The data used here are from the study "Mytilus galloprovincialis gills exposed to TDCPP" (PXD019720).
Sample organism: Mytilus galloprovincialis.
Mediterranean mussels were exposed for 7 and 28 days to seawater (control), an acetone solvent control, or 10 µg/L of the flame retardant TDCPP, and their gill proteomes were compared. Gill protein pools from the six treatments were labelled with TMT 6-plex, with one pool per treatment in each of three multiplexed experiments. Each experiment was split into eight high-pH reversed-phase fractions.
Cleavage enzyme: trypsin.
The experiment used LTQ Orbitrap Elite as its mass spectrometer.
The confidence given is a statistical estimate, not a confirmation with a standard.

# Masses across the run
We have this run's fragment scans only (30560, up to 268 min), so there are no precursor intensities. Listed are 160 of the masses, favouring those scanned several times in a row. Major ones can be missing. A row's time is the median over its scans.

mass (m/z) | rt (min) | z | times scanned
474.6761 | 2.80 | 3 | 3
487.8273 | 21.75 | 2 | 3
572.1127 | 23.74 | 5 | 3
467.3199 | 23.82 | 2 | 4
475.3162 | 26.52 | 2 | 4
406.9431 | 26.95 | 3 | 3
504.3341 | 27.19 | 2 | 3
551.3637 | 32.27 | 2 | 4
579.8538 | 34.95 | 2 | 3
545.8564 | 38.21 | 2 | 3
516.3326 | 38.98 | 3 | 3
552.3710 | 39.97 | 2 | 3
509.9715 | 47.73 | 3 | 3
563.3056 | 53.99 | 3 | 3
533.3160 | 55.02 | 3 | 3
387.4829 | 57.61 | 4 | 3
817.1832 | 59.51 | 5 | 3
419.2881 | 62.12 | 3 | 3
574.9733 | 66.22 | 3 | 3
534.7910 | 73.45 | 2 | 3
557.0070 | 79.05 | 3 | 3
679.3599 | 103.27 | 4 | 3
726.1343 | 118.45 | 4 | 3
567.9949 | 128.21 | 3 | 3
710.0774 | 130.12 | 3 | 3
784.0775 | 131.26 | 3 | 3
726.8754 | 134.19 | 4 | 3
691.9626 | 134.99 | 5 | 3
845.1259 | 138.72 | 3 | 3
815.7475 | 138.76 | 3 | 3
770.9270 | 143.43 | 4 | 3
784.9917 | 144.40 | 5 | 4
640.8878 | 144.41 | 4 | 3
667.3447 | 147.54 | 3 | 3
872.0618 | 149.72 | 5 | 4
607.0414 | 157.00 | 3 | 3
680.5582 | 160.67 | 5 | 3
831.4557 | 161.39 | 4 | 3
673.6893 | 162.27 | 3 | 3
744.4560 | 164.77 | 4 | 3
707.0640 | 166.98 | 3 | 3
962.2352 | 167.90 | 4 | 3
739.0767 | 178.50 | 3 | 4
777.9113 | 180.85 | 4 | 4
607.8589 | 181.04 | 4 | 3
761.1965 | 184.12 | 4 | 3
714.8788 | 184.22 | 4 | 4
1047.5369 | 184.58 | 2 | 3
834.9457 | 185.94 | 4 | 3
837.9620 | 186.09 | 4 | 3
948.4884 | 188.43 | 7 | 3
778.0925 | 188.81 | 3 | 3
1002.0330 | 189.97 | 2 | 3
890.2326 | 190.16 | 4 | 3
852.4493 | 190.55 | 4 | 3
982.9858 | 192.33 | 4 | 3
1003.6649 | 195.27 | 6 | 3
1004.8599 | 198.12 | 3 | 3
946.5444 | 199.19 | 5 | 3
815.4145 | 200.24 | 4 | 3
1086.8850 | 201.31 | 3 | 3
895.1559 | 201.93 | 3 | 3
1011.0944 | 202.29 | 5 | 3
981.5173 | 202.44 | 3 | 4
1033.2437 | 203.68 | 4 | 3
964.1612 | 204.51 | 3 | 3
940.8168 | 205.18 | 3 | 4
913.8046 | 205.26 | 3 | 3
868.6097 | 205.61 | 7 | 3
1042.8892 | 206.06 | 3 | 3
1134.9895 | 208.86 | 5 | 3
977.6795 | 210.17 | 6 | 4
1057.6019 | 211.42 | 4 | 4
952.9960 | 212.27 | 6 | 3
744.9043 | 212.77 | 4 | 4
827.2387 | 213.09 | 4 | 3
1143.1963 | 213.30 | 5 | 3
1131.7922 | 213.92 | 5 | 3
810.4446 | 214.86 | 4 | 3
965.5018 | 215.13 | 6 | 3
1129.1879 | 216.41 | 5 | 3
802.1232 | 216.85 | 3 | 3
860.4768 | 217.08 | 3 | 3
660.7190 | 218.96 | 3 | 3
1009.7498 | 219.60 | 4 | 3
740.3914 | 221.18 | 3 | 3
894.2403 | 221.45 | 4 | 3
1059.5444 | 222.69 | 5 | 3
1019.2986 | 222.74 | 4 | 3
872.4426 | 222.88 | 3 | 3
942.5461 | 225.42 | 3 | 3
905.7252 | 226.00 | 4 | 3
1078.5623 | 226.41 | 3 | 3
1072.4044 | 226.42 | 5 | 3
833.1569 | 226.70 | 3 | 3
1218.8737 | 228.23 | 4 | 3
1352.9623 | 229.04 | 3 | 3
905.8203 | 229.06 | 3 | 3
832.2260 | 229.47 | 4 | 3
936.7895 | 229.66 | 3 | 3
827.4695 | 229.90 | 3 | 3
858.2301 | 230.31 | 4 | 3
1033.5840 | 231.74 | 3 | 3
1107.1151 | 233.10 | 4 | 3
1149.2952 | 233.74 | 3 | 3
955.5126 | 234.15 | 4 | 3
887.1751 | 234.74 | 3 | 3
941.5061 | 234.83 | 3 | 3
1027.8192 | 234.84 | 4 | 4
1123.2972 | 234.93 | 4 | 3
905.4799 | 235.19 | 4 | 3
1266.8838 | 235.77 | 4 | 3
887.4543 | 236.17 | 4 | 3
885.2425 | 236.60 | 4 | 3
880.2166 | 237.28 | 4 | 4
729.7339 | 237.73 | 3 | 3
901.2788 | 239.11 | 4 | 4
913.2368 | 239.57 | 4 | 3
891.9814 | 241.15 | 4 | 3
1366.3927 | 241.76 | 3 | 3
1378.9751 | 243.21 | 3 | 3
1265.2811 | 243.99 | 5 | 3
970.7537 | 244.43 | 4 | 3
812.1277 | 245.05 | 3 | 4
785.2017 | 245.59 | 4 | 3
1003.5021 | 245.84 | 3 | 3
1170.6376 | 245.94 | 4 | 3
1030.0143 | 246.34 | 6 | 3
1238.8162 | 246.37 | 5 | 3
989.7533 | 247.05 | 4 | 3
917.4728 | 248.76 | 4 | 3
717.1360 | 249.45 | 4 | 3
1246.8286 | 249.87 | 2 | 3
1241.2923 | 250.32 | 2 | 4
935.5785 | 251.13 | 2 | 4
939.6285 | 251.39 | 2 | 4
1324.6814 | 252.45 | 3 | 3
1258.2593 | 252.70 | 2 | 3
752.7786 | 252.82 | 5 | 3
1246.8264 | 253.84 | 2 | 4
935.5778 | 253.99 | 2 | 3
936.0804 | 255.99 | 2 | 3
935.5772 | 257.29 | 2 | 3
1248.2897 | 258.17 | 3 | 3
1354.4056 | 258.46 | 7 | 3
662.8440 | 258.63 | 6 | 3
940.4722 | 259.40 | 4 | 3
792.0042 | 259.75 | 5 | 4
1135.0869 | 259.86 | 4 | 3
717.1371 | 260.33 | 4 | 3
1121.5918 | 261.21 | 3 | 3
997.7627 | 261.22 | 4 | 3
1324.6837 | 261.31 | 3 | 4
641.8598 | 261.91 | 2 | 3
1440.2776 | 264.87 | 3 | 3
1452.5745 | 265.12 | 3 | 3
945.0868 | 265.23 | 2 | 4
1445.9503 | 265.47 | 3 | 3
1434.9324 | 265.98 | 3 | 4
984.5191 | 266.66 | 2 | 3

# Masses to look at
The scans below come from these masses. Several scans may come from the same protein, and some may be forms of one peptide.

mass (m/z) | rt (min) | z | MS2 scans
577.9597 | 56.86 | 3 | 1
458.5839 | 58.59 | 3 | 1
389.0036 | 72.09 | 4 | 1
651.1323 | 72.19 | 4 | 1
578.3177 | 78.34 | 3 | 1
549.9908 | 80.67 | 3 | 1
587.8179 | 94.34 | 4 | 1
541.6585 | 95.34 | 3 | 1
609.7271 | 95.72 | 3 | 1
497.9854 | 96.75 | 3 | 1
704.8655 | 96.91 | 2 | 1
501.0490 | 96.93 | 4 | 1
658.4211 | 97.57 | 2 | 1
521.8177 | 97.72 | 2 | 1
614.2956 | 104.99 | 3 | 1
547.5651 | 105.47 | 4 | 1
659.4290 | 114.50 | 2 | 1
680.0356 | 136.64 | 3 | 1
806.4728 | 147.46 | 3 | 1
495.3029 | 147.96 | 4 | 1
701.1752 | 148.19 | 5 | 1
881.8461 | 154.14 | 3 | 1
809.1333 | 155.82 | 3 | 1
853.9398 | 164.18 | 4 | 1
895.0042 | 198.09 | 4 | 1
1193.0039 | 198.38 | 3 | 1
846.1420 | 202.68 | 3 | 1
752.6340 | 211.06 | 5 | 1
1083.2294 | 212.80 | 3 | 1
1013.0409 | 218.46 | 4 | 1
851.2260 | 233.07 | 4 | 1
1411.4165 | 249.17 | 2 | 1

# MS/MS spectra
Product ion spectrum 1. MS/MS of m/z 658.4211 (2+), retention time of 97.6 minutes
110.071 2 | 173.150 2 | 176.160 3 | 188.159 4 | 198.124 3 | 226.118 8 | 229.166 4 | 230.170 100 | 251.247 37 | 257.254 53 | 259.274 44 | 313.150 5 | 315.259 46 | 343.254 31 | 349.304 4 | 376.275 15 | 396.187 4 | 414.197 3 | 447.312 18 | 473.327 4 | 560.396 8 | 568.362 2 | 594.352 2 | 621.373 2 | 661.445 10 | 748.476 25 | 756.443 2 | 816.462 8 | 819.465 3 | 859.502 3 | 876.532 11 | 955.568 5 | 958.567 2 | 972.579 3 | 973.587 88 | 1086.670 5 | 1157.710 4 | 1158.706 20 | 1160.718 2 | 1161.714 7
Ions assigned:
mz,ion
376.275,y1 +K[TMT6plex]
447.312,y2 +A
560.396,y3 +L
661.445,y4 +T
748.476,y5 +S
876.532,y6 +Q
973.587,y7 +P
343.254,b1 +[TMT6plex]-I
568.362,b3 +PQ
756.443,b5 +ST
859.502,y6-17
955.568,y7-18
315.259,a1
198.124,int. PQ-28
226.118,int. PQ
313.150,int. PQS
414.197,int. PQST
230.170,intact tag
Best candidate: [TMT6plex]-IPQSTLAK[TMT6plex] (prob. 99%)
From: Vacuolar proton pump subunit B (MGAL_10B038217, A0A8B6E240)

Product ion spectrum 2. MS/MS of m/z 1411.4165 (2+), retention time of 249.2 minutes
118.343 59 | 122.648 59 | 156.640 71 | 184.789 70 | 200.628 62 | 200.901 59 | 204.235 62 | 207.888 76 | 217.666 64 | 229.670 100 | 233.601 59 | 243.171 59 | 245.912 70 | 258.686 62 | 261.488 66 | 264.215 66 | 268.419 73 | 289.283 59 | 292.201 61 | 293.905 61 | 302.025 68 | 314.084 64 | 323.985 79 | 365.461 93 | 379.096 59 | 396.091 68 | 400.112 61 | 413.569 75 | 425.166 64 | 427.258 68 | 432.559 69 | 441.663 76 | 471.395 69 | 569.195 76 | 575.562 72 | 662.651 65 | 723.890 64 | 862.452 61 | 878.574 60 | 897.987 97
Ions assigned: no assignments
Best candidate: unassigned

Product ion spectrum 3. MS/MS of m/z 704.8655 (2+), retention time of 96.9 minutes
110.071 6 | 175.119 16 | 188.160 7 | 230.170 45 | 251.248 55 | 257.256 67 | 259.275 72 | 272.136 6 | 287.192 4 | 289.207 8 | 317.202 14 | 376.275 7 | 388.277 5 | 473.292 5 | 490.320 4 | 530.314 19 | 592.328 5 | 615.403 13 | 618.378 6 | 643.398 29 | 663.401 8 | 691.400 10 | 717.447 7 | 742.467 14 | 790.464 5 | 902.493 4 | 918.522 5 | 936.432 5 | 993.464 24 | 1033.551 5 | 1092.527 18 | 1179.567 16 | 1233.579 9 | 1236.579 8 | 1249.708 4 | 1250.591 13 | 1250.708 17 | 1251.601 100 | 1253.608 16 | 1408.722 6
Ions assigned:
mz,ion
175.119,y1 +R
936.432,y8
993.464,y9 +G
1092.527,y10 +V
317.202,b1 +[TMT6plex]-S
473.292,b3 +VG
530.314,b4 +G
643.398,b5 +I
742.467,b6 +V
902.493,b7 +C[Carbamidomethyl]
272.136,y2-17
289.207,a1
388.277,a2
615.403,a5
1408.722,precursor
230.170,intact tag
Best candidate: [TMT6plex]-SVGGIVC[Carbamidomethyl]SMNR (prob. 99%)
From: Aubergine (MGAL_10B073040, A0A8B6G8F3)

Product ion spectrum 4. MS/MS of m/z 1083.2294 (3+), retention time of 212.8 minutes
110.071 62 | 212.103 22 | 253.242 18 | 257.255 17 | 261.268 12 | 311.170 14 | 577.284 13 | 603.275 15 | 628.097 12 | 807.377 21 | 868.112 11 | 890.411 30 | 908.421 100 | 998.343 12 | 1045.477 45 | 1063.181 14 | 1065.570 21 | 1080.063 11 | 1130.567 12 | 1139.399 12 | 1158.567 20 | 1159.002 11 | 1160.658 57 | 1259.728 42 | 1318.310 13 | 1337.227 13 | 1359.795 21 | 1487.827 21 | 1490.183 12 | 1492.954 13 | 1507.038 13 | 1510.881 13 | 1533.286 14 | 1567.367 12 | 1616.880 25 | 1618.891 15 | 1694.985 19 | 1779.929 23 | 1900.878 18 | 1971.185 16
Ions assigned:
mz,ion
1160.658,y11
1259.728,y12 +V
1487.827,y14 +EV
1616.880,y15 +E
1779.929,y16 +Y
577.284,b3 +[TMT6plex]-MTD
807.377,b5 +TE
908.421,b6 +T
1045.477,b7 +H
1158.567,b8 +I
890.411,b6-18
1130.567,a8
212.103,int. PN
311.170,int. PNV
603.275,int. PNVYE
110.071,Imm-H
Best candidate: [TMT6plex]-MTDTETHIPNVYEEVVGVVNITTLTSR (prob. 90%)
From: Major vault protein (MGAL_10B062589, A0A8B6C847)

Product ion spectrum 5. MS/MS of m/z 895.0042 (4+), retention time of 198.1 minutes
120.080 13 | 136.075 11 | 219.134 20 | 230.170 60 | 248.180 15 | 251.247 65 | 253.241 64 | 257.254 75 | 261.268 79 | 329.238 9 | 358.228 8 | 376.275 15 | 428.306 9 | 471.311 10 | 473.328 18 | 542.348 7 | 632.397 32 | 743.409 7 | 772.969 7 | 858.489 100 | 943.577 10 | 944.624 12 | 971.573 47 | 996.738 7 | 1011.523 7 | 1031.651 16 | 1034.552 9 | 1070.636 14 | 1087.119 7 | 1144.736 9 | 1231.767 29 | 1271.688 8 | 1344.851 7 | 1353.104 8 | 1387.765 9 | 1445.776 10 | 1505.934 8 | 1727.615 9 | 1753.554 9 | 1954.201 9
Ions assigned:
mz,ion
376.275,y1 +K[TMT6plex]
473.328,y2 +P
944.624,y5 +GGK[TMT6plex]
1031.651,y6 +S
1144.736,y7 +L
1231.767,y8 +S
1344.851,y9 +L
329.238,b1 +[TMT6plex]-V
428.306,b2 +V
632.397,b4 +FG
858.489,b6 +PE
971.573,b7 +L
1070.636,b8 +V
1387.765,b11 +M[Oxidation]LG
943.577,a7
120.080,Imm-F
230.170,intact tag
Best candidate: [TMT6plex]-VVFGPELVM[Oxidation]LGPDEQFTQLSLSGGK[TMT6plex]PK[TMT6plex] (prob. 99%)
From: Major vault protein (MGAL_10B062589, A0A8B6C847)

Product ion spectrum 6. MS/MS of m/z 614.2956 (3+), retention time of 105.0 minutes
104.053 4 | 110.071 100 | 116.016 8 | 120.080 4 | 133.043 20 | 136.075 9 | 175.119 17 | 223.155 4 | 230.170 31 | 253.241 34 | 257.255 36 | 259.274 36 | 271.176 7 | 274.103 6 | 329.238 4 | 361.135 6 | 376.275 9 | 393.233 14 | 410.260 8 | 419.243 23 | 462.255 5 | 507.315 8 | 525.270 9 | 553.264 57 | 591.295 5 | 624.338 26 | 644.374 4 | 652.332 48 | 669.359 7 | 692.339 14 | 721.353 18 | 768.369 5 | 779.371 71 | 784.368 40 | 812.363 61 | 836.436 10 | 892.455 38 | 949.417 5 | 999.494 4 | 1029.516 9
Ions assigned:
mz,ion
175.119,y1 +R
419.243,y3 +ML
591.295,y5 +GD
692.339,y6 +T
779.371,y7 +S
892.455,y8 +L
1029.516,y9 +H
393.233,b1 +[TMT6plex]-Y
553.264,b2 +C[Carbamidomethyl]
652.332,b3 +V
812.363,b4 +C[Carbamidomethyl]
949.417,b5 +H
271.176,y2-17
525.270,a2
624.338,a3
784.368,a4
274.103,int. TGD
361.135,int. STGD
104.053,Imm-M
110.071,Imm-H
133.043,Imm-C(cam)
136.075,Imm-Y
230.170,intact tag
Best candidate: [TMT6plex]-YC[Carbamidomethyl]VC[Carbamidomethyl]HLSTGDMLR (prob. 99%)
From: Adenylate kinase (MGAL_10B014075, A0A8B6GKD6)

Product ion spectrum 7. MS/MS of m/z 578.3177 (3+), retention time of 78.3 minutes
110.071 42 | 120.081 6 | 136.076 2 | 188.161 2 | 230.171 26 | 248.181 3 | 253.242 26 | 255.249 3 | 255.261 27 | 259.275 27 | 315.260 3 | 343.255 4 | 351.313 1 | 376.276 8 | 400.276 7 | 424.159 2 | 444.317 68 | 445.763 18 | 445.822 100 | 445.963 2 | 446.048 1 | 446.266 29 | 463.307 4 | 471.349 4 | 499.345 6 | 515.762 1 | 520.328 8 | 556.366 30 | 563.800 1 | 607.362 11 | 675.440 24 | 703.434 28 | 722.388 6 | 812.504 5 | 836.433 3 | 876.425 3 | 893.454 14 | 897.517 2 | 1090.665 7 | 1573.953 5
Ions assigned:
mz,ion
376.276,y1 +K[TMT6plex]
463.307,y2 +S
520.328,y3 +G
607.362,y4 +S
722.388,y5 +D
836.433,y6 +N
893.454,y7 +G
515.762,y8^2 +H
343.255,b1 +[TMT6plex]-I
400.276,b2 +G
499.345,b3 +V
556.366,b4 +G
703.434,b5 +F
897.517,b7 +HG
563.800,b9^2 +ND
876.425,y7-17
315.260,a1
471.349,a3
675.440,a5
424.159,int. HGND
110.071,Imm-H
120.081,Imm-F
230.171,intact tag
Best candidate: [TMT6plex]-IGVGFHGNDSGSK[TMT6plex] (prob. 99%)
From: Hydrocephalus-inducing protein (MGAL_10B001157, A0A8B6GDL3)

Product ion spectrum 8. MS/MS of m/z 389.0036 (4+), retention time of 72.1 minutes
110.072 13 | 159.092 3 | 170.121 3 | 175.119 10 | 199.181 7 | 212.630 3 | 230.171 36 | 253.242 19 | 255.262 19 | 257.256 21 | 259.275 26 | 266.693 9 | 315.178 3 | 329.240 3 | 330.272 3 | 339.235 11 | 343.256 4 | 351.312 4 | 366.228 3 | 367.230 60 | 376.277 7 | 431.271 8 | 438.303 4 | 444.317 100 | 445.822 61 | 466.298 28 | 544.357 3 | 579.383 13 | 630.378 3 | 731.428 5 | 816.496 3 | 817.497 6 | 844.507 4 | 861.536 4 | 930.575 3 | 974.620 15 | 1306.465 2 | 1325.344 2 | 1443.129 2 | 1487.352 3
Ions assigned:
mz,ion
175.119,y1 +R
266.693,y2^2 +K[TMT6plex]
861.536,y5 +ITD
431.271,y5^2
974.620,y6 +I
544.357,y7^2 +L
367.230,b1 +[TMT6plex]-H
466.298,b2 +V
579.383,b3 +L
630.378,y3-17
731.428,y4-17
844.507,y5-17
339.235,a1
438.303,a2
110.072,Imm-H
230.171,intact tag
Best candidate: [TMT6plex]-HVLIITDK[TMT6plex]R (prob. 99%)
From: Vacuolar protein sorting-associated protein 13A/C (MGAL_10B034658, A0A8B6GVV3)

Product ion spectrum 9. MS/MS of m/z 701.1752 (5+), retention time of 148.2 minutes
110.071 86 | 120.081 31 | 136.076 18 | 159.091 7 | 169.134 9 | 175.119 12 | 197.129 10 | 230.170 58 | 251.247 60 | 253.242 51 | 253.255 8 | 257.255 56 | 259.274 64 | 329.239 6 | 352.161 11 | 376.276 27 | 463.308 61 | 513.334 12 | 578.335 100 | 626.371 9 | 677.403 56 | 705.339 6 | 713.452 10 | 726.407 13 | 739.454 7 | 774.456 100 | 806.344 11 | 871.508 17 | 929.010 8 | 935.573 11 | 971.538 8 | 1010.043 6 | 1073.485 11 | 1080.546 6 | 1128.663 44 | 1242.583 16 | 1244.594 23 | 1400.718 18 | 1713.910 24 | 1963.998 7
Ions assigned:
mz,ion
376.276,y1 +K[TMT6plex]
463.308,y2 +S
578.335,y3 +D
677.403,y4 +V
774.456,y5 +P
871.508,y6 +P
1128.663,b6
726.407,b8^2 +WH
1010.043,b12^2
169.134,int. PV-28
197.129,int. PV
352.161,int. HVD
110.071,Imm-H
120.081,Imm-F
136.076,Imm-Y
159.091,Imm-W
230.170,intact tag
Best candidate: [TMT6plex]-LESK[TMT6plex]PDWHLYQYHVDFNPPVDSK[TMT6plex] (prob. 90%)
From: Aubergine (MGAL_10B073040, A0A8B6G8F3)

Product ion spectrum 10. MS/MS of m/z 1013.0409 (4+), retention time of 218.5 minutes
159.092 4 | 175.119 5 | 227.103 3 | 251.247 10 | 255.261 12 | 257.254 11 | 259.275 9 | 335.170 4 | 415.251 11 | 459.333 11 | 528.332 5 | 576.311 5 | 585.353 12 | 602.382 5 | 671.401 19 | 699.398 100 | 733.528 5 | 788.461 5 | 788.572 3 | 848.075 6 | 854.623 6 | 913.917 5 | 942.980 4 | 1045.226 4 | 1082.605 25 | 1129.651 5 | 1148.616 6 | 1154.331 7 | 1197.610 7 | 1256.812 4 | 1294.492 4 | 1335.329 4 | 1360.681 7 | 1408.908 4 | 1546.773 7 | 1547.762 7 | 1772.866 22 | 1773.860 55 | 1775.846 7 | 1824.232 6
Ions assigned:
mz,ion
175.119,y1 +R
576.311,y5
788.461,y7 +LV
1082.605,y9 +FF
1197.610,y10 +D
1360.681,y11 +Y
1546.773,y12 +W
1772.866,y14 +PE
415.251,b2 +[TMT6plex]-GQ
528.332,b3 +L
585.353,b4 +G
699.398,b5 +N
1148.616,b10
671.401,a5
227.103,int. PE
159.092,Imm-W
Best candidate: [TMT6plex]-GQLGNPPPGTIIDTEVTK[TMT6plex]PEWYDFFLVSQSVR (prob. 90%)
From: Aubergine (MGAL_10B073040, A0A8B6G8F3)

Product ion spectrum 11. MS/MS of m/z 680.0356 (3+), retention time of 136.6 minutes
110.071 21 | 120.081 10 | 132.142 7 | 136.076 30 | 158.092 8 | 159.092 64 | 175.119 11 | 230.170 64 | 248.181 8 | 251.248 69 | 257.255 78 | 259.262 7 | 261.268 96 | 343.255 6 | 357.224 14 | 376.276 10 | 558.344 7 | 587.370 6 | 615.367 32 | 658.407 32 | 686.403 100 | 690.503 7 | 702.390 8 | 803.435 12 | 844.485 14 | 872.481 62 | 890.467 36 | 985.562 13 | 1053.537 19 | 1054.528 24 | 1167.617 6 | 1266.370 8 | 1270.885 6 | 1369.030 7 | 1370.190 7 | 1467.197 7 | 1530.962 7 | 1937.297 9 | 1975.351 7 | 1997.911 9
Ions assigned:
mz,ion
175.119,y1 +R
702.390,y7
803.435,y8 +T
890.467,y9 +S
1053.537,y10 +Y
558.344,b4
615.367,b5 +G
686.403,b6 +A
872.481,b7 +W
985.562,b8 +I
158.092,y1-17
357.224,y3-18
587.370,a5
658.407,a6
844.485,a7
136.076,Imm-Y
159.092,Imm-W
230.170,intact tag
Best candidate: [TMT6plex]-TVAGGAWIYSTNAAATVR (prob. 99%)
From: Large subunit ribosomal protein L37Ae (MGAL_10B028902, A0A8B6EP29)

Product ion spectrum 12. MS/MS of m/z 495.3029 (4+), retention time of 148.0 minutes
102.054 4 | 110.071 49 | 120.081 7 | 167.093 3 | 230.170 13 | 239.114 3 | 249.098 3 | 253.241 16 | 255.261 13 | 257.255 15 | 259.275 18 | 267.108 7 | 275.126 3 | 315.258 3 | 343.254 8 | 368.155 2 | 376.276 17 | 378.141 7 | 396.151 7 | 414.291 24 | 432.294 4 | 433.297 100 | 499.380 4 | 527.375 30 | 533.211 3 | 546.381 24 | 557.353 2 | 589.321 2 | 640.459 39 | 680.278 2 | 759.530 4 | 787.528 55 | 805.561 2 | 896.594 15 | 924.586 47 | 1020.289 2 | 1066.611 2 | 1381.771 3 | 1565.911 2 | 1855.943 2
Ions assigned:
mz,ion
376.276,y1 +K[TMT6plex]
433.297,y2 +G
546.381,y3 +L
343.254,b1 +[TMT6plex]-I
414.291,b2 +A
527.375,b3 +L
640.459,b4 +L
787.528,b5 +F
924.586,b6 +H
315.258,a1
499.380,a3
759.530,a5
896.594,a6
239.114,int. HE-28
249.098,int. HE-18
267.108,int. HE
275.126,int. HH
378.141,int. HEE-18
396.151,int. HEE
533.211,int. HHEE
102.054,Imm-E
110.071,Imm-H
120.081,Imm-F
230.170,intact tag
Best candidate: [TMT6plex]-IALLFHHEELLGK[TMT6plex] (prob. 99%)
From: Aubergine (MGAL_10B073040, A0A8B6G8F3)

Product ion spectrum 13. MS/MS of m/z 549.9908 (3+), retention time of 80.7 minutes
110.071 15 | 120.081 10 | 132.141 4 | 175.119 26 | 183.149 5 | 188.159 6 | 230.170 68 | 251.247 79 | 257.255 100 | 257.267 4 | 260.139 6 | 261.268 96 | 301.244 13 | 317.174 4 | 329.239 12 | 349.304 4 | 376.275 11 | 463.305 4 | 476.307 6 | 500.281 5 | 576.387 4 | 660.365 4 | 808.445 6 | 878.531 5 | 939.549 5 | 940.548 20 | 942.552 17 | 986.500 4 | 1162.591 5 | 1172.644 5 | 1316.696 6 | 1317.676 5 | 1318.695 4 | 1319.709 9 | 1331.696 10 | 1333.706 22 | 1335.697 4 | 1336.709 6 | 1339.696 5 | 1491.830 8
Ions assigned:
mz,ion
175.119,y1 +R
500.281,y4 +PID
1172.644,y9
1319.709,y10 +F
660.365,y10^2
329.239,b1 +[TMT6plex]-V
476.307,b2 +F
301.244,a1
120.081,Imm-F
230.170,intact tag
Best candidate: [TMT6plex]-VFNGSGK[TMT6plex]PIDR (prob. 90%)
From: Vacuolar proton pump subunit B (MGAL_10B038217, A0A8B6E240)

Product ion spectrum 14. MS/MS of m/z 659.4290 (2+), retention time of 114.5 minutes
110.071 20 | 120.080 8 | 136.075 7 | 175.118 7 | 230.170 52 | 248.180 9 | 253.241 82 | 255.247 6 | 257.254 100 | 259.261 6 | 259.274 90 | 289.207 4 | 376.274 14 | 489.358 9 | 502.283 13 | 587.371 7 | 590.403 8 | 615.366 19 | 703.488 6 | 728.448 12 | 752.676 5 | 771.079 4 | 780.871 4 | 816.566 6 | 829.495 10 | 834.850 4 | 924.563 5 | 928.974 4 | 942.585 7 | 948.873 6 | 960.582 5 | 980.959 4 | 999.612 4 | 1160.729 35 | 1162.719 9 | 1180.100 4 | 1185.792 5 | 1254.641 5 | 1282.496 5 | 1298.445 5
Ions assigned:
mz,ion
376.274,y1 +K[TMT6plex]
489.358,y2 +L
590.403,y3 +T
703.488,y4 +I
816.566,y5 +L
502.283,b3 +[TMT6plex]-SGQ
615.366,b4 +L
728.448,b5 +I
829.495,b6 +T
942.585,b7 +L
924.563,b7-18
289.207,a1
587.371,a4
230.170,intact tag
Best candidate: [TMT6plex]-SGQLITLK[TMT6plex] (prob. 99%)
From: Dystonin (MGAL_10B065686, A0A8B6GZS7)

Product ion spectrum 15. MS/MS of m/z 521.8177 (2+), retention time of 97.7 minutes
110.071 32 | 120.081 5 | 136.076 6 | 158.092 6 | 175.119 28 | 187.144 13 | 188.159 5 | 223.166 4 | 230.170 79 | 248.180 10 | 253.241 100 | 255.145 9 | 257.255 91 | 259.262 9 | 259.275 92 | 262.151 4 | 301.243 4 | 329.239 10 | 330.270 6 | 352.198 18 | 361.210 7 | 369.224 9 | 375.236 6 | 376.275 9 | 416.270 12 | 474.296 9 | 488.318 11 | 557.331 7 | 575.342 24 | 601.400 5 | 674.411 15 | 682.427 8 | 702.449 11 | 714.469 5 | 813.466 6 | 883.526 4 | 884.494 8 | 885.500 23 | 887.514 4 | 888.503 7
Ions assigned:
mz,ion
175.119,y1 +R
369.224,y3 +PP
682.427,y6 +ITV
361.210,b1 +[TMT6plex]-M
474.296,b2 +I
575.342,b3 +T
674.411,b4 +V
158.092,y1-17
255.145,y2-17
352.198,y3-17
557.331,b3-18
230.170,intact tag
Best candidate: [TMT6plex]-MITVPPR (prob. 99%)
From: Major vault protein (MGAL_10B062589, A0A8B6C847)

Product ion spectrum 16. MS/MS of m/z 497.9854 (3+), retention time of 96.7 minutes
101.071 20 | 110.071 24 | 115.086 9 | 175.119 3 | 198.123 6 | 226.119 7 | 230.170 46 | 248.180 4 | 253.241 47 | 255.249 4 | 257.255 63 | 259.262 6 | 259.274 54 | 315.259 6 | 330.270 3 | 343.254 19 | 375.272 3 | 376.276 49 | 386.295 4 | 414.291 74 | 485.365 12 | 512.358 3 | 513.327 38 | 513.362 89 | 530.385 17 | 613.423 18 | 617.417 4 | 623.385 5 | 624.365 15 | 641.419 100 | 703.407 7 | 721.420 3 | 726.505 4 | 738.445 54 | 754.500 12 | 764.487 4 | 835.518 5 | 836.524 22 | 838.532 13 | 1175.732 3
Ions assigned:
mz,ion
376.276,y1 +K[TMT6plex]
738.445,y4 +PQH
343.254,b1 +[TMT6plex]-L
414.291,b2 +A
513.362,b3 +V
641.419,b4 +Q
754.500,b5 +I
623.385,y3-18
624.365,y3-17
721.420,y4-17
315.259,a1
386.295,a2
485.365,a3
613.423,a4
726.505,a5
198.123,int. PQ-28
226.119,int. PQ
101.071,Imm-Q
110.071,Imm-H
230.170,intact tag
Best candidate: [TMT6plex]-LAVQIPQHK[TMT6plex] (prob. 99%)
From: Aubergine (MGAL_10B073040, A0A8B6G8F3)

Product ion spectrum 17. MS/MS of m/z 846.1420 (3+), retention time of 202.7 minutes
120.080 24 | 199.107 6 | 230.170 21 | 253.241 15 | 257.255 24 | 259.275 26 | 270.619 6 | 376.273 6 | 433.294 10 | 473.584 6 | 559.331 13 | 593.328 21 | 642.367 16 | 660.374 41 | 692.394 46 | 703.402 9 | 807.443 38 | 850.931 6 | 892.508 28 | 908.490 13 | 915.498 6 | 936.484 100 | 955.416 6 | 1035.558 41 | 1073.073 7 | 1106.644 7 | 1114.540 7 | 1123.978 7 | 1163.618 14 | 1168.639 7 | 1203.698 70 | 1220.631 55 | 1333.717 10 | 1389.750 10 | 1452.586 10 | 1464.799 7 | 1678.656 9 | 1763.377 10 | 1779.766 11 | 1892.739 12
Ions assigned:
mz,ion
376.273,y1 +K[TMT6plex]
433.294,y2 +G
593.328,y3 +C[Carbamidomethyl]
692.394,y4 +V
892.508,y6 +SI
1106.644,y8 +TL
1203.698,y9 +P
559.331,b3 +[TMT6plex]-LSE
660.374,b4 +T
807.443,b5 +F
936.484,b6 +E
1035.558,b7 +V
1163.618,b8 +Q
1220.631,b9 +G
1333.717,b10 +I
642.367,b4-18
908.490,a6
199.107,int. PT
120.080,Imm-F
230.170,intact tag
Best candidate: [TMT6plex]-LSETFEVQGIPTLSIVC[Carbamidomethyl]GK[TMT6plex] (prob. 99%)
From: protein-disulfide reductase (MGAL_10B069306, A0A8B6C4N8)

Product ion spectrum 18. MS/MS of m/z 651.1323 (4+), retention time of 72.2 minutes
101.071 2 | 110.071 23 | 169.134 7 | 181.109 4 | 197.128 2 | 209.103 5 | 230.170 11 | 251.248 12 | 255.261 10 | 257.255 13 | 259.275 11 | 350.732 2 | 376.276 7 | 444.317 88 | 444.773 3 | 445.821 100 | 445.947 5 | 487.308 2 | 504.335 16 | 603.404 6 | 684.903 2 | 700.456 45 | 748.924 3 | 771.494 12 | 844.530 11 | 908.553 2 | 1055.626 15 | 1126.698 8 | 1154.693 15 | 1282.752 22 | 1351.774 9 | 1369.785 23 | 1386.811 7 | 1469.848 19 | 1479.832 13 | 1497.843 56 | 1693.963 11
Ions assigned:
mz,ion
376.276,y1 +K[TMT6plex]
504.335,y2 +Q
603.404,y3 +V
700.456,y4 +P
350.732,y4^2
771.494,y5 +A
908.553,y6 +H
844.530,b3 +[TMT6plex]-QEK[TMT6plex]
1055.626,b5 +PN
1154.693,b6 +V
1282.752,b7 +Q
1369.785,b8 +S
1497.843,b9 +Q
1693.963,b11 +PV
487.308,y2-17
1351.774,b8-18
1479.832,b9-18
1126.698,a6
1469.848,a9
169.134,int. PV-28
181.109,int. HA-28
197.128,int. PV
209.103,int. HA
101.071,Imm-Q
110.071,Imm-H
230.170,intact tag
Best candidate: [TMT6plex]-QEK[TMT6plex]PNVQSQPVHAPVQK[TMT6plex] (prob. 99%)
From: VWFA domain-containing protein (MGAL_10B045153, A0A8B6F364)

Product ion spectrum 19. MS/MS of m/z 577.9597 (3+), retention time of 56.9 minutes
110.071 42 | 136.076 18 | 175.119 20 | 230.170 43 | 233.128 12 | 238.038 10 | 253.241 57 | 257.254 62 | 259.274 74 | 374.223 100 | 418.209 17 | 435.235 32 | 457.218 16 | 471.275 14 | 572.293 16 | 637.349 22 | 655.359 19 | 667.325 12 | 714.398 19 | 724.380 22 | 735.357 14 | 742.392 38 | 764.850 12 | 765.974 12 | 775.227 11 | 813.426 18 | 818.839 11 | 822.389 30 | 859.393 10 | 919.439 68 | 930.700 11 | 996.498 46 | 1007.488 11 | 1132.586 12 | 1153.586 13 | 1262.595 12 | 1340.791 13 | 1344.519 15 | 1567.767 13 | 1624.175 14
Ions assigned:
mz,ion
175.119,y1 +R
435.235,y3 +PY
572.293,y4 +H
735.357,y5 +Y
822.389,y6 +S
919.439,y7 +P
374.223,b2 +[TMT6plex]-SG
471.275,b3 +P
655.359,b5 +PS
742.392,b6 +S
813.426,b7 +A
418.209,y3-17
637.349,b5-18
724.380,b6-18
714.398,a6
110.071,Imm-H
136.076,Imm-Y
230.170,intact tag
Best candidate: [TMT6plex]-SGPPSSAPSYHPYR (prob. 99%)
From: RNA-binding protein Musashi (MGAL_10B043474, A0A8B6D2S3)

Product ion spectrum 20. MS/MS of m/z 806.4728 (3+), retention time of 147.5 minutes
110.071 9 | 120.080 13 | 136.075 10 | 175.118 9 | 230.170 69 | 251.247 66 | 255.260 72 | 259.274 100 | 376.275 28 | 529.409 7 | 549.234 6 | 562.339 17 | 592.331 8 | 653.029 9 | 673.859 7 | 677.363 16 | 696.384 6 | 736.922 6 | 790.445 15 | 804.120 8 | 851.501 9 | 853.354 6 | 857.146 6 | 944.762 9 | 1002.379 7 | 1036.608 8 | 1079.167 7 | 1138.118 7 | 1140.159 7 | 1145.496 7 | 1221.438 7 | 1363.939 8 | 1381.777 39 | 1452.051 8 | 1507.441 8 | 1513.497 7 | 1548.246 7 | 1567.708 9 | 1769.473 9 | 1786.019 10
Ions assigned:
mz,ion
376.275,y1 +K[TMT6plex]
562.339,y3 +AD
677.363,y4 +D
790.445,y5 +L
1381.777,y11
592.331,b3 +[TMT6plex]-SQF
1036.608,b5 +SK[TMT6plex]
120.080,Imm-F
230.170,intact tag
Best candidate: [TMT6plex]-SQFSK[TMT6plex]PGPLNLLDADK[TMT6plex] (prob. 90%)
From: Dystonin (MGAL_10B065686, A0A8B6GZS7)

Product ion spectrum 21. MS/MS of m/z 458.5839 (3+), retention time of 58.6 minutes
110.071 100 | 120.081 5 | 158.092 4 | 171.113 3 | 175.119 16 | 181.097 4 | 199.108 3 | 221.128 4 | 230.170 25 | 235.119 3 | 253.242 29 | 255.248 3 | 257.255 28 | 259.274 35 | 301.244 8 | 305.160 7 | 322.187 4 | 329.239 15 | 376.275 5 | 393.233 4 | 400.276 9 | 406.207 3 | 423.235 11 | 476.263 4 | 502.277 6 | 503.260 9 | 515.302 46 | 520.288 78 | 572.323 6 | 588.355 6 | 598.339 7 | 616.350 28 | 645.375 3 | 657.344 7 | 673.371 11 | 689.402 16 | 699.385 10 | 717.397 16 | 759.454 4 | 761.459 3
Ions assigned:
mz,ion
175.119,y1 +R
322.187,y2 +F
423.235,y3 +T
520.288,y4 +P
657.344,y5 +H
329.239,b1 +[TMT6plex]-V
400.276,b2 +A
515.302,b3 +D
616.350,b4 +T
717.397,b5 +T
476.263,b7^2 +HP
158.092,y1-17
305.160,y2-17
406.207,y3-17
502.277,y4-18
503.260,y4-17
598.339,b4-18
699.385,b5-18
301.244,a1
588.355,a4
689.402,a5
171.113,int. PT-28
181.097,int. PT-18
199.108,int. PT
235.119,int. HP
110.071,Imm-H
120.081,Imm-F
230.170,intact tag
Best candidate: [TMT6plex]-VADTTHPTFR (prob. 99%)
From: VWFA domain-containing protein (MGAL_10B045153, A0A8B6F364)

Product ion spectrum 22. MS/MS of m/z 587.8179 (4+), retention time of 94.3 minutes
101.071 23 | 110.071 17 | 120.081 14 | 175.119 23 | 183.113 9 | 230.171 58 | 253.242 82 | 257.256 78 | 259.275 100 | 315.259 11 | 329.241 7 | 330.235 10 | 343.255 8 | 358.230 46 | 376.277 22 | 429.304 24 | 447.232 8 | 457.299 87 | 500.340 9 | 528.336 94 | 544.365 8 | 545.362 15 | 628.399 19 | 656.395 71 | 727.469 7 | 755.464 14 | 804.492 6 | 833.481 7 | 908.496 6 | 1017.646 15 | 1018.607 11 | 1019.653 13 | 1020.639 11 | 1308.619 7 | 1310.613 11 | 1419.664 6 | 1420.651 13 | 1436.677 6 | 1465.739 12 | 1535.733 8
Ions assigned:
mz,ion
175.119,y1 +R
447.232,y4 +NSA
804.492,y5 +K[TMT6plex]
1465.739,y10
358.230,b2 +[TMT6plex]-GA
457.299,b3 +V
528.336,b4 +A
656.395,b5 +Q
755.464,b6 +V
330.235,a2
429.304,a3
500.340,a4
628.399,a5
727.469,a6
101.071,Imm-Q
110.071,Imm-H
120.081,Imm-F
230.171,intact tag
Best candidate: [TMT6plex]-GAVAQVQFDDFHK[TMT6plex]NSAR (prob. 99%)
From: Major vault protein (MGAL_10B062589, A0A8B6C847)

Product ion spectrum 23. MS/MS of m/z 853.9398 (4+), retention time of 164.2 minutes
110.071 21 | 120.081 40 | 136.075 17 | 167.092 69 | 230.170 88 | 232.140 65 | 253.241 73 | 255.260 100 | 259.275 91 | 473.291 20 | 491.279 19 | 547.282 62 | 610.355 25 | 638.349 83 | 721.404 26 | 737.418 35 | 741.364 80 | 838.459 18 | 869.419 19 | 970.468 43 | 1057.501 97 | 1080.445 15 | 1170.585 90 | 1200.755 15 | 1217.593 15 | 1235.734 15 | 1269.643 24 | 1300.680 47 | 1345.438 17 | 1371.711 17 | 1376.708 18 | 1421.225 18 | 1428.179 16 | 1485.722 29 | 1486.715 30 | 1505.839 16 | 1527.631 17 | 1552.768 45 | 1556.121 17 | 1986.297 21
Ions assigned:
mz,ion
232.140,y2 +GR
547.282,y5 +SID
741.364,y6 +H[Carbamidomethyl]
869.419,y7 +Q
970.468,y8 +T
1057.501,y9 +S
1170.585,y10 +L
1269.643,y11 +V
1485.722,y13 +DT
491.279,b3 +[TMT6plex]-GFG
638.349,b4 +F
737.418,b5 +V
838.459,b6 +T
610.355,a4
473.291,int. K[TMT6plex]D
721.404,int. TFK[TMT6plex]D
110.071,Imm-H
120.081,Imm-F
230.170,intact tag
1486.715,y13+i
Best candidate: [TMT6plex]-GFGFVTFK[TMT6plex]DPNC[Carbamidomethyl]VDTVLSTQH[Carbamidomethyl]SIDGR (prob. 75%); or another sequence or form (prob. 25%)
From: RNA-binding protein Musashi (MGAL_10B043474, A0A8B6D2S3), if the peptide is right

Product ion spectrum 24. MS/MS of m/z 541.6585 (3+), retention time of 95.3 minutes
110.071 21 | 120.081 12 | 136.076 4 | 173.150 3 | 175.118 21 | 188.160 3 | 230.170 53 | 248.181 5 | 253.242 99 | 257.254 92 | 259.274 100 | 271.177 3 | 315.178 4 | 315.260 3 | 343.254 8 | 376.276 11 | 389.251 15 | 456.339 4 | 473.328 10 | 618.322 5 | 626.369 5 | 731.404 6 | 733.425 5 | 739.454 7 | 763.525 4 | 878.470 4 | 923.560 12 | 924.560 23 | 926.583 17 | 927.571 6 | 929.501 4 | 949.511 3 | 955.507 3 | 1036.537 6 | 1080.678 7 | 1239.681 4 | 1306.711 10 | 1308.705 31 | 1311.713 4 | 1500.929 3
Ions assigned:
mz,ion
175.118,y1 +R
389.251,y3 +TL
618.322,y5 +ND
731.404,y6 +I
878.470,y7 +F
949.511,y8 +A
1036.537,y9 +S
271.177,y2-17
120.081,Imm-F
230.170,intact tag
Best candidate: [TMT6plex]-K[TMT6plex]SAFINDTLR (prob. 90%)
From: Protein CWC15 (MGAL_10B017151, A0A8B6DKK5)

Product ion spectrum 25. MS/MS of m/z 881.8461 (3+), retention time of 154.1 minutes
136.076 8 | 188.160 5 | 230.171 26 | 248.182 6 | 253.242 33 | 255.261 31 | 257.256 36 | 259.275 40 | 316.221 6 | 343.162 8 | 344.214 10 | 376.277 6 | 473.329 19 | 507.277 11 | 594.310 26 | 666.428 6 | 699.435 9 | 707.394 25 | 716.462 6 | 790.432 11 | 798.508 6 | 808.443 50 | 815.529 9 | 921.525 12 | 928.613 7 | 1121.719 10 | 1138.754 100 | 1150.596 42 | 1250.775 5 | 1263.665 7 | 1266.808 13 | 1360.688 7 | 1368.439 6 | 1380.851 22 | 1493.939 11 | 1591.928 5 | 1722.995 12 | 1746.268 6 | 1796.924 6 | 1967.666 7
Ions assigned:
mz,ion
376.277,y1 +K[TMT6plex]
473.329,y2 +P
716.462,y4 +SR
815.529,y5 +V
928.613,y6 +L
1138.754,y8 +PL
1266.808,y9 +Q
1380.851,y10 +N
1493.939,y11 +L
1722.995,y13 +ND
344.214,b1 +[TMT6plex]-N
507.277,b2 +Y
594.310,b3 +S
707.394,b4 +I
808.443,b5 +T
921.525,b6 +I
1150.596,b8 +ND
699.435,y4-17
798.508,y5-17
1121.719,y8-17
1591.928,y12-17
790.432,b5-18
1360.688,b10-17
316.221,a1
343.162,int. IND
666.428,int. PLLVSR
136.076,Imm-Y
230.171,intact tag
Best candidate: [TMT6plex]-NYSITINDLNQPLLVSRPK[TMT6plex] (prob. 99%)
From: Aubergine (MGAL_10B073040, A0A8B6G8F3)

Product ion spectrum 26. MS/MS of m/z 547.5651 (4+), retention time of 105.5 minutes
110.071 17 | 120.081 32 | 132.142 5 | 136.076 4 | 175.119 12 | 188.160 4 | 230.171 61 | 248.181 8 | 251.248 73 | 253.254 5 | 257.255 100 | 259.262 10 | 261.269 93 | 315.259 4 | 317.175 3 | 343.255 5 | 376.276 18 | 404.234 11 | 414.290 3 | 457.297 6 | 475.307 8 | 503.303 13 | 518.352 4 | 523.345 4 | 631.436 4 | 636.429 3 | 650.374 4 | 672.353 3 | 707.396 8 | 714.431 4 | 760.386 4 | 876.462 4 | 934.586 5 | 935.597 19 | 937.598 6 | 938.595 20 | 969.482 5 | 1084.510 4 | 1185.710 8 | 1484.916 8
Ions assigned:
mz,ion
175.119,y1 +R
631.436,y3 +K[TMT6plex]V
404.234,b2 +[TMT6plex]-SS
503.303,b3 +V
650.374,b4 +F
707.396,b5 +G
969.482,b7 +FD
1084.510,b8 +D
475.307,a3
120.081,Imm-F
230.171,intact tag
Best candidate: [TMT6plex]-SSVFGFDDK[TMT6plex]DK[TMT6plex]VR (prob. 99%)
From: Major vault protein (MGAL_10B062589, A0A8B6C847)

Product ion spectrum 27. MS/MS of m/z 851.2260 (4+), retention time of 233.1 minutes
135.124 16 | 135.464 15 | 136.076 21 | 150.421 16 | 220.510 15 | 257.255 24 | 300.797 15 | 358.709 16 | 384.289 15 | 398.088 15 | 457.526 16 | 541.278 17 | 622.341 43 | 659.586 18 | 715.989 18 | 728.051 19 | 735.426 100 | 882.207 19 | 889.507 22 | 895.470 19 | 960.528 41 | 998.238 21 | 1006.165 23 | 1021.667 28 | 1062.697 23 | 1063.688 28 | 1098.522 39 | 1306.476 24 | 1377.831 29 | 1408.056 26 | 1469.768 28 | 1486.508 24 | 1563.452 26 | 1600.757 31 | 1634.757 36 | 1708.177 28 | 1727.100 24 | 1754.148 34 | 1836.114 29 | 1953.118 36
Ions assigned:
mz,ion
1062.697,y5
622.341,b4
735.426,b5 +L
889.507,b7 +PG
136.076,Imm-Y
Best candidate: [TMT6plex]-TGAYLPGAYEEVVDVVNAYVLTDK[TMT6plex]K[TMT6plex] (prob. 60%); or another sequence or form (prob. 40%)
From: Major vault protein (MGAL_10B062589, A0A8B6C847), if the peptide is right

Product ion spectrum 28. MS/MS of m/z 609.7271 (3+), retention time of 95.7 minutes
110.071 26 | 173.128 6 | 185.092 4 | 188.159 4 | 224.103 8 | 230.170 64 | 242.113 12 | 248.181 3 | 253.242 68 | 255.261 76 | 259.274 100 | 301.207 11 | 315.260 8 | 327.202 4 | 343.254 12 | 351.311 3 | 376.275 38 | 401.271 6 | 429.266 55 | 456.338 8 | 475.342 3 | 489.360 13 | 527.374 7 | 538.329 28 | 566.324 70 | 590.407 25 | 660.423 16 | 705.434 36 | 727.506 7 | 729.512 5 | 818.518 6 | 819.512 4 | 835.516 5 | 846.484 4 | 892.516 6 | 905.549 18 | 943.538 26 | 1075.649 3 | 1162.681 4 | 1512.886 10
Ions assigned:
mz,ion
376.275,y1 +K[TMT6plex]
475.342,y2 +V
660.423,y4 +GQ
846.484,y6 +AN[Deamidated]
943.538,y7 +P
343.254,b1 +[TMT6plex]-I
456.338,b2 +L
527.374,b3 +A
315.260,a1
230.170,intact tag
Best candidate: [TMT6plex]-ILAK[TMT6plex]PAN[Deamidated]GQVK[TMT6plex] (prob. 90%)
From: SH3 domain-containing protein (MGAL_10B074270, A0A8B6F175)

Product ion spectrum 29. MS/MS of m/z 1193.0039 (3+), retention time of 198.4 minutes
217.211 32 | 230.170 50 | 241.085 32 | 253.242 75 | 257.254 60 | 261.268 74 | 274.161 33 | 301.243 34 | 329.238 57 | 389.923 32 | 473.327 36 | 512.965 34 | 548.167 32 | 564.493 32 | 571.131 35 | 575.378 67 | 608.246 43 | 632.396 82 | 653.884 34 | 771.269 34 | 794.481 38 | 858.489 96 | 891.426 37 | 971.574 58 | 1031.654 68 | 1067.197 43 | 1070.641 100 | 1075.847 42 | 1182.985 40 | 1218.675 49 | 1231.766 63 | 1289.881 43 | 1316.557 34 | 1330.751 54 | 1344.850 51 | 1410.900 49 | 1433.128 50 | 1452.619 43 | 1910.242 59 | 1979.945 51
Same neutral mass as scan 5, at another charge and at about the same time. Shared peaks include that scan's b4, b6, b7, b8, y2, y6, y8 and y9.
Ions assigned:
mz,ion
473.327,y2 +PK[TMT6plex]
1031.654,y6
1231.766,y8 +SL
1344.850,y9 +L
329.238,b1 +[TMT6plex]-V
575.378,b3 +VF
632.396,b4 +G
858.489,b6 +PE
971.574,b7 +L
1070.641,b8 +V
1330.751,b10 +M[Oxidation]L
301.243,a1
230.170,intact tag
Best candidate: [TMT6plex]-VVFGPELVM[Oxidation]LGPDEQFTQLSLSGGK[TMT6plex]PK[TMT6plex] (prob. 90%)
From: Major vault protein (MGAL_10B062589, A0A8B6C847)

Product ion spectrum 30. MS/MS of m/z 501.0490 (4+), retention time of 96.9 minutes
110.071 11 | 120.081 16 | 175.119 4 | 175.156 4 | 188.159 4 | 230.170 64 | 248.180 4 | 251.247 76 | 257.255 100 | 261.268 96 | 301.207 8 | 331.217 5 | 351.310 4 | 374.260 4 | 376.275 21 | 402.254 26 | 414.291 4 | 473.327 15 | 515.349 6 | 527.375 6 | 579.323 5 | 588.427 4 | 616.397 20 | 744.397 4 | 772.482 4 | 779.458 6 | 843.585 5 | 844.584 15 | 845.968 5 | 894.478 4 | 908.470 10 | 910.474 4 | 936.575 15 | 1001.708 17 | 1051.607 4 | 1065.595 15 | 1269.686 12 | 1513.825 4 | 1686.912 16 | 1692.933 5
Ions assigned:
mz,ion
376.275,y1 +K[TMT6plex]
936.575,y6
1051.607,y7 +D
331.217,b1 +[TMT6plex]-T
1065.595,b5
1269.686,b7 +FG
515.349,y2-17
616.397,y3-17
772.482,y5-17
120.081,Imm-F
230.170,intact tag
Best candidate: [TMT6plex]-TFK[TMT6plex]DDFGVTRK[TMT6plex] (prob. 99%)
From: Major vault protein (MGAL_10B062589, A0A8B6C847)

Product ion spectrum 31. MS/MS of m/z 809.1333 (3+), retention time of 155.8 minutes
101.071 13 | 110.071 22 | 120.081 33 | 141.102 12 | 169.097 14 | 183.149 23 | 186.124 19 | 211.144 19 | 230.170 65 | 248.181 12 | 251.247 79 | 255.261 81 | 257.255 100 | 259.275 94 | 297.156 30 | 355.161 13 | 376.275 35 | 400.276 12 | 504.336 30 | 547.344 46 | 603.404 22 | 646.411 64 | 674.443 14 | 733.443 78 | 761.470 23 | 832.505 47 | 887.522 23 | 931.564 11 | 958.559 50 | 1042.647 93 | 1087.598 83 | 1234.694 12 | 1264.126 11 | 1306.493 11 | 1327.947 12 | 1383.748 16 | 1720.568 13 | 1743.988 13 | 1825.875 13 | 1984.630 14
Ions assigned:
mz,ion
376.275,y1 +K[TMT6plex]
504.336,y2 +Q
603.404,y3 +V
674.443,y4 +A
761.470,y5 +S
832.505,y6 +A
1042.647,y8 +PI
400.276,b2 +[TMT6plex]-GL
547.344,b3 +F
646.411,b4 +V
733.443,b5 +S
887.522,b7 +PG
958.559,b8 +A
1087.598,b9 +E
1383.748,b12 +PAQ
141.102,int. PA-28
169.097,int. PA
183.149,int. PI-28
211.144,int. PI
297.156,int. PAQ
355.161,int. PGAE
101.071,Imm-Q
120.081,Imm-F
230.170,intact tag
Best candidate: [TMT6plex]-GLFVSPGAEPAQPIASAVQK[TMT6plex] (prob. 99%)
From: Dystonin (MGAL_10B065686, A0A8B6GZS7)

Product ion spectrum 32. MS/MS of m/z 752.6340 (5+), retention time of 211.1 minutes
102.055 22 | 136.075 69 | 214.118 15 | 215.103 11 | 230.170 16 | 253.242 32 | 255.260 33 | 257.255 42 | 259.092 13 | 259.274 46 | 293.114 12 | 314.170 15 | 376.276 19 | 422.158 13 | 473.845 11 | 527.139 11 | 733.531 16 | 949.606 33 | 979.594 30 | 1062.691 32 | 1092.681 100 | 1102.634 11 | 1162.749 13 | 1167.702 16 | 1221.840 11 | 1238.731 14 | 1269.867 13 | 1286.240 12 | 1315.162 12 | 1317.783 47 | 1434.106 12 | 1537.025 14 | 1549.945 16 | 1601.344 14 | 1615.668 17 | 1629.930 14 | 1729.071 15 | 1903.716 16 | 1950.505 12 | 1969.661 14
Ions assigned:
mz,ion
376.276,y1 +K[TMT6plex]
733.531,y2 +K[TMT6plex]
949.606,y4 +TD
1062.691,y5 +L
979.594,b5
1092.681,b6 +L
1317.783,b9 +PGA
314.170,int. VVD
422.158,int. YEE
102.055,Imm-E
136.075,Imm-Y
230.170,intact tag
Best candidate: [TMT6plex]-K[TMT6plex]TGAYLPGAYEEVVDVVNAYVLTDK[TMT6plex]K[TMT6plex] (prob. 90%)
From: Major vault protein (MGAL_10B062589, A0A8B6C847)

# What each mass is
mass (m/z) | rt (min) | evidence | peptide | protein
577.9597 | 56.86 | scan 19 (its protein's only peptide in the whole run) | [TMT6plex]-SGPPSSAPSYHPYR | RNA-binding protein Musashi (A0A8B6D2S3) (rests on one peptide)
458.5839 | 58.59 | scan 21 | [TMT6plex]-VADTTHPTFR | VWFA domain-containing protein (A0A8B6F364)
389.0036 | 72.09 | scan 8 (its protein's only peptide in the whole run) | [TMT6plex]-HVLIITDK[TMT6plex]R | Vacuolar protein sorting-associated protein 13A/C (A0A8B6GVV3) (rests on one peptide)
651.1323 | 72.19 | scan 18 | [TMT6plex]-QEK[TMT6plex]PNVQSQPVHAPVQK[TMT6plex] | VWFA domain-containing protein (A0A8B6F364)
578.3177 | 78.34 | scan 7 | [TMT6plex]-IGVGFHGNDSGSK[TMT6plex] | Hydrocephalus-inducing protein (A0A8B6GDL3)
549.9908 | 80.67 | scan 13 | [TMT6plex]-VFNGSGK[TMT6plex]PIDR | Vacuolar proton pump subunit B (A0A8B6E240)
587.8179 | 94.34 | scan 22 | [TMT6plex]-GAVAQVQFDDFHK[TMT6plex]NSAR | Major vault protein (A0A8B6C847)
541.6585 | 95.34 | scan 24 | [TMT6plex]-K[TMT6plex]SAFINDTLR | Protein CWC15 (A0A8B6DKK5)
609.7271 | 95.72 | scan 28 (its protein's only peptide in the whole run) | [TMT6plex]-ILAK[TMT6plex]PAN[Deamidated]GQVK[TMT6plex] | SH3 domain-containing protein (A0A8B6F175) (rests on one peptide)
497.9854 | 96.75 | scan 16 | [TMT6plex]-LAVQIPQHK[TMT6plex] | Aubergine (A0A8B6G8F3)
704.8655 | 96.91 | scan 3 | [TMT6plex]-SVGGIVC[Carbamidomethyl]SMNR | Aubergine (A0A8B6G8F3)
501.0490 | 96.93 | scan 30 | [TMT6plex]-TFK[TMT6plex]DDFGVTRK[TMT6plex] | Major vault protein (A0A8B6C847)
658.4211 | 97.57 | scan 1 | [TMT6plex]-IPQSTLAK[TMT6plex] | Vacuolar proton pump subunit B (A0A8B6E240)
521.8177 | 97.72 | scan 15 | [TMT6plex]-MITVPPR | Major vault protein (A0A8B6C847)
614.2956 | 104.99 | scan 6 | [TMT6plex]-YC[Carbamidomethyl]VC[Carbamidomethyl]HLSTGDMLR | Adenylate kinase (A0A8B6GKD6)
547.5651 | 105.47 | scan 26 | [TMT6plex]-SSVFGFDDK[TMT6plex]DK[TMT6plex]VR | Major vault protein (A0A8B6C847)
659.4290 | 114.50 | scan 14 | [TMT6plex]-SGQLITLK[TMT6plex] | Dystonin (A0A8B6GZS7)
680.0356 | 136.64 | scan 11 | [TMT6plex]-TVAGGAWIYSTNAAATVR | Large subunit ribosomal protein L37Ae (A0A8B6EP29)
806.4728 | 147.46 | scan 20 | [TMT6plex]-SQFSK[TMT6plex]PGPLNLLDADK[TMT6plex] | Dystonin (A0A8B6GZS7)
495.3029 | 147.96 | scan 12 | [TMT6plex]-IALLFHHEELLGK[TMT6plex] | Aubergine (A0A8B6G8F3)
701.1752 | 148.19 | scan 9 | [TMT6plex]-LESK[TMT6plex]PDWHLYQYHVDFNPPVDSK[TMT6plex] | Aubergine (A0A8B6G8F3)
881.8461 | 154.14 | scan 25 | [TMT6plex]-NYSITINDLNQPLLVSRPK[TMT6plex] | Aubergine (A0A8B6G8F3)
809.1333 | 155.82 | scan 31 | [TMT6plex]-GLFVSPGAEPAQPIASAVQK[TMT6plex] | Dystonin (A0A8B6GZS7)
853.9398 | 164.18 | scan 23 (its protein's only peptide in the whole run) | [TMT6plex]-GFGFVTFK[TMT6plex]DPNC[Carbamidomethyl]VDTVLSTQH[Carbamidomethyl]SIDGR (uncertain) | RNA-binding protein Musashi (A0A8B6D2S3), if the peptide is right (rests on one peptide)
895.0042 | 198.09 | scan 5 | [TMT6plex]-VVFGPELVM[Oxidation]LGPDEQFTQLSLSGGK[TMT6plex]PK[TMT6plex] | Major vault protein (A0A8B6C847)
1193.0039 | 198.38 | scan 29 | [TMT6plex]-VVFGPELVM[Oxidation]LGPDEQFTQLSLSGGK[TMT6plex]PK[TMT6plex] | Major vault protein (A0A8B6C847)
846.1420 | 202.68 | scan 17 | [TMT6plex]-LSETFEVQGIPTLSIVC[Carbamidomethyl]GK[TMT6plex] | protein-disulfide reductase (A0A8B6C4N8)
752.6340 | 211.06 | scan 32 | [TMT6plex]-K[TMT6plex]TGAYLPGAYEEVVDVVNAYVLTDK[TMT6plex]K[TMT6plex] | Major vault protein (A0A8B6C847)
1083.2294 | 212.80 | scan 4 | [TMT6plex]-MTDTETHIPNVYEEVVGVVNITTLTSR | Major vault protein (A0A8B6C847)
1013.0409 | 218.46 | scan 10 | [TMT6plex]-GQLGNPPPGTIIDTEVTK[TMT6plex]PEWYDFFLVSQSVR | Aubergine (A0A8B6G8F3)
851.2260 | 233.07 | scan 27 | [TMT6plex]-TGAYLPGAYEEVVDVVNAYVLTDK[TMT6plex]K[TMT6plex] (uncertain) | Major vault protein (A0A8B6C847), if the peptide is right
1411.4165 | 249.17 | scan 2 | unassigned | -

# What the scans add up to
- Scans 1 and 13: 2 peptides of Vacuolar proton pump subunit B (MGAL_10B038217, A0A8B6E240). These scans cover residues 34-44 and 399-406 of its 428 residues.
- Scans 3, 9, 10, 12, 16 and 25: 6 peptides of Aubergine (MGAL_10B073040, A0A8B6G8F3). These scans cover residues 130-152, 156-168, 247-255, 359-377, 708-718 and 824-855 of its 931 residues.
- Scans 4, 5, 15, 22, 26, 29, 30 and 32: 7 peptides of Major vault protein (MGAL_10B062589, A0A8B6C847). These scans cover residues 55-61, 205-230, 239-249, 258-284, 481-507, 582-598 and 602-614 of its 858 residues. Scan 27 may belong here too.
- Scans 14, 20 and 31: 3 peptides of Dystonin (MGAL_10B065686, A0A8B6GZS7). These scans cover residues 1702-1721, 2582-2589 and 2649-2664 of its 4918 residues.
- Scans 18 and 21: 2 peptides of VWFA domain-containing protein (MGAL_10B045153, A0A8B6F364). These scans cover residues 298-324 of its 874 residues.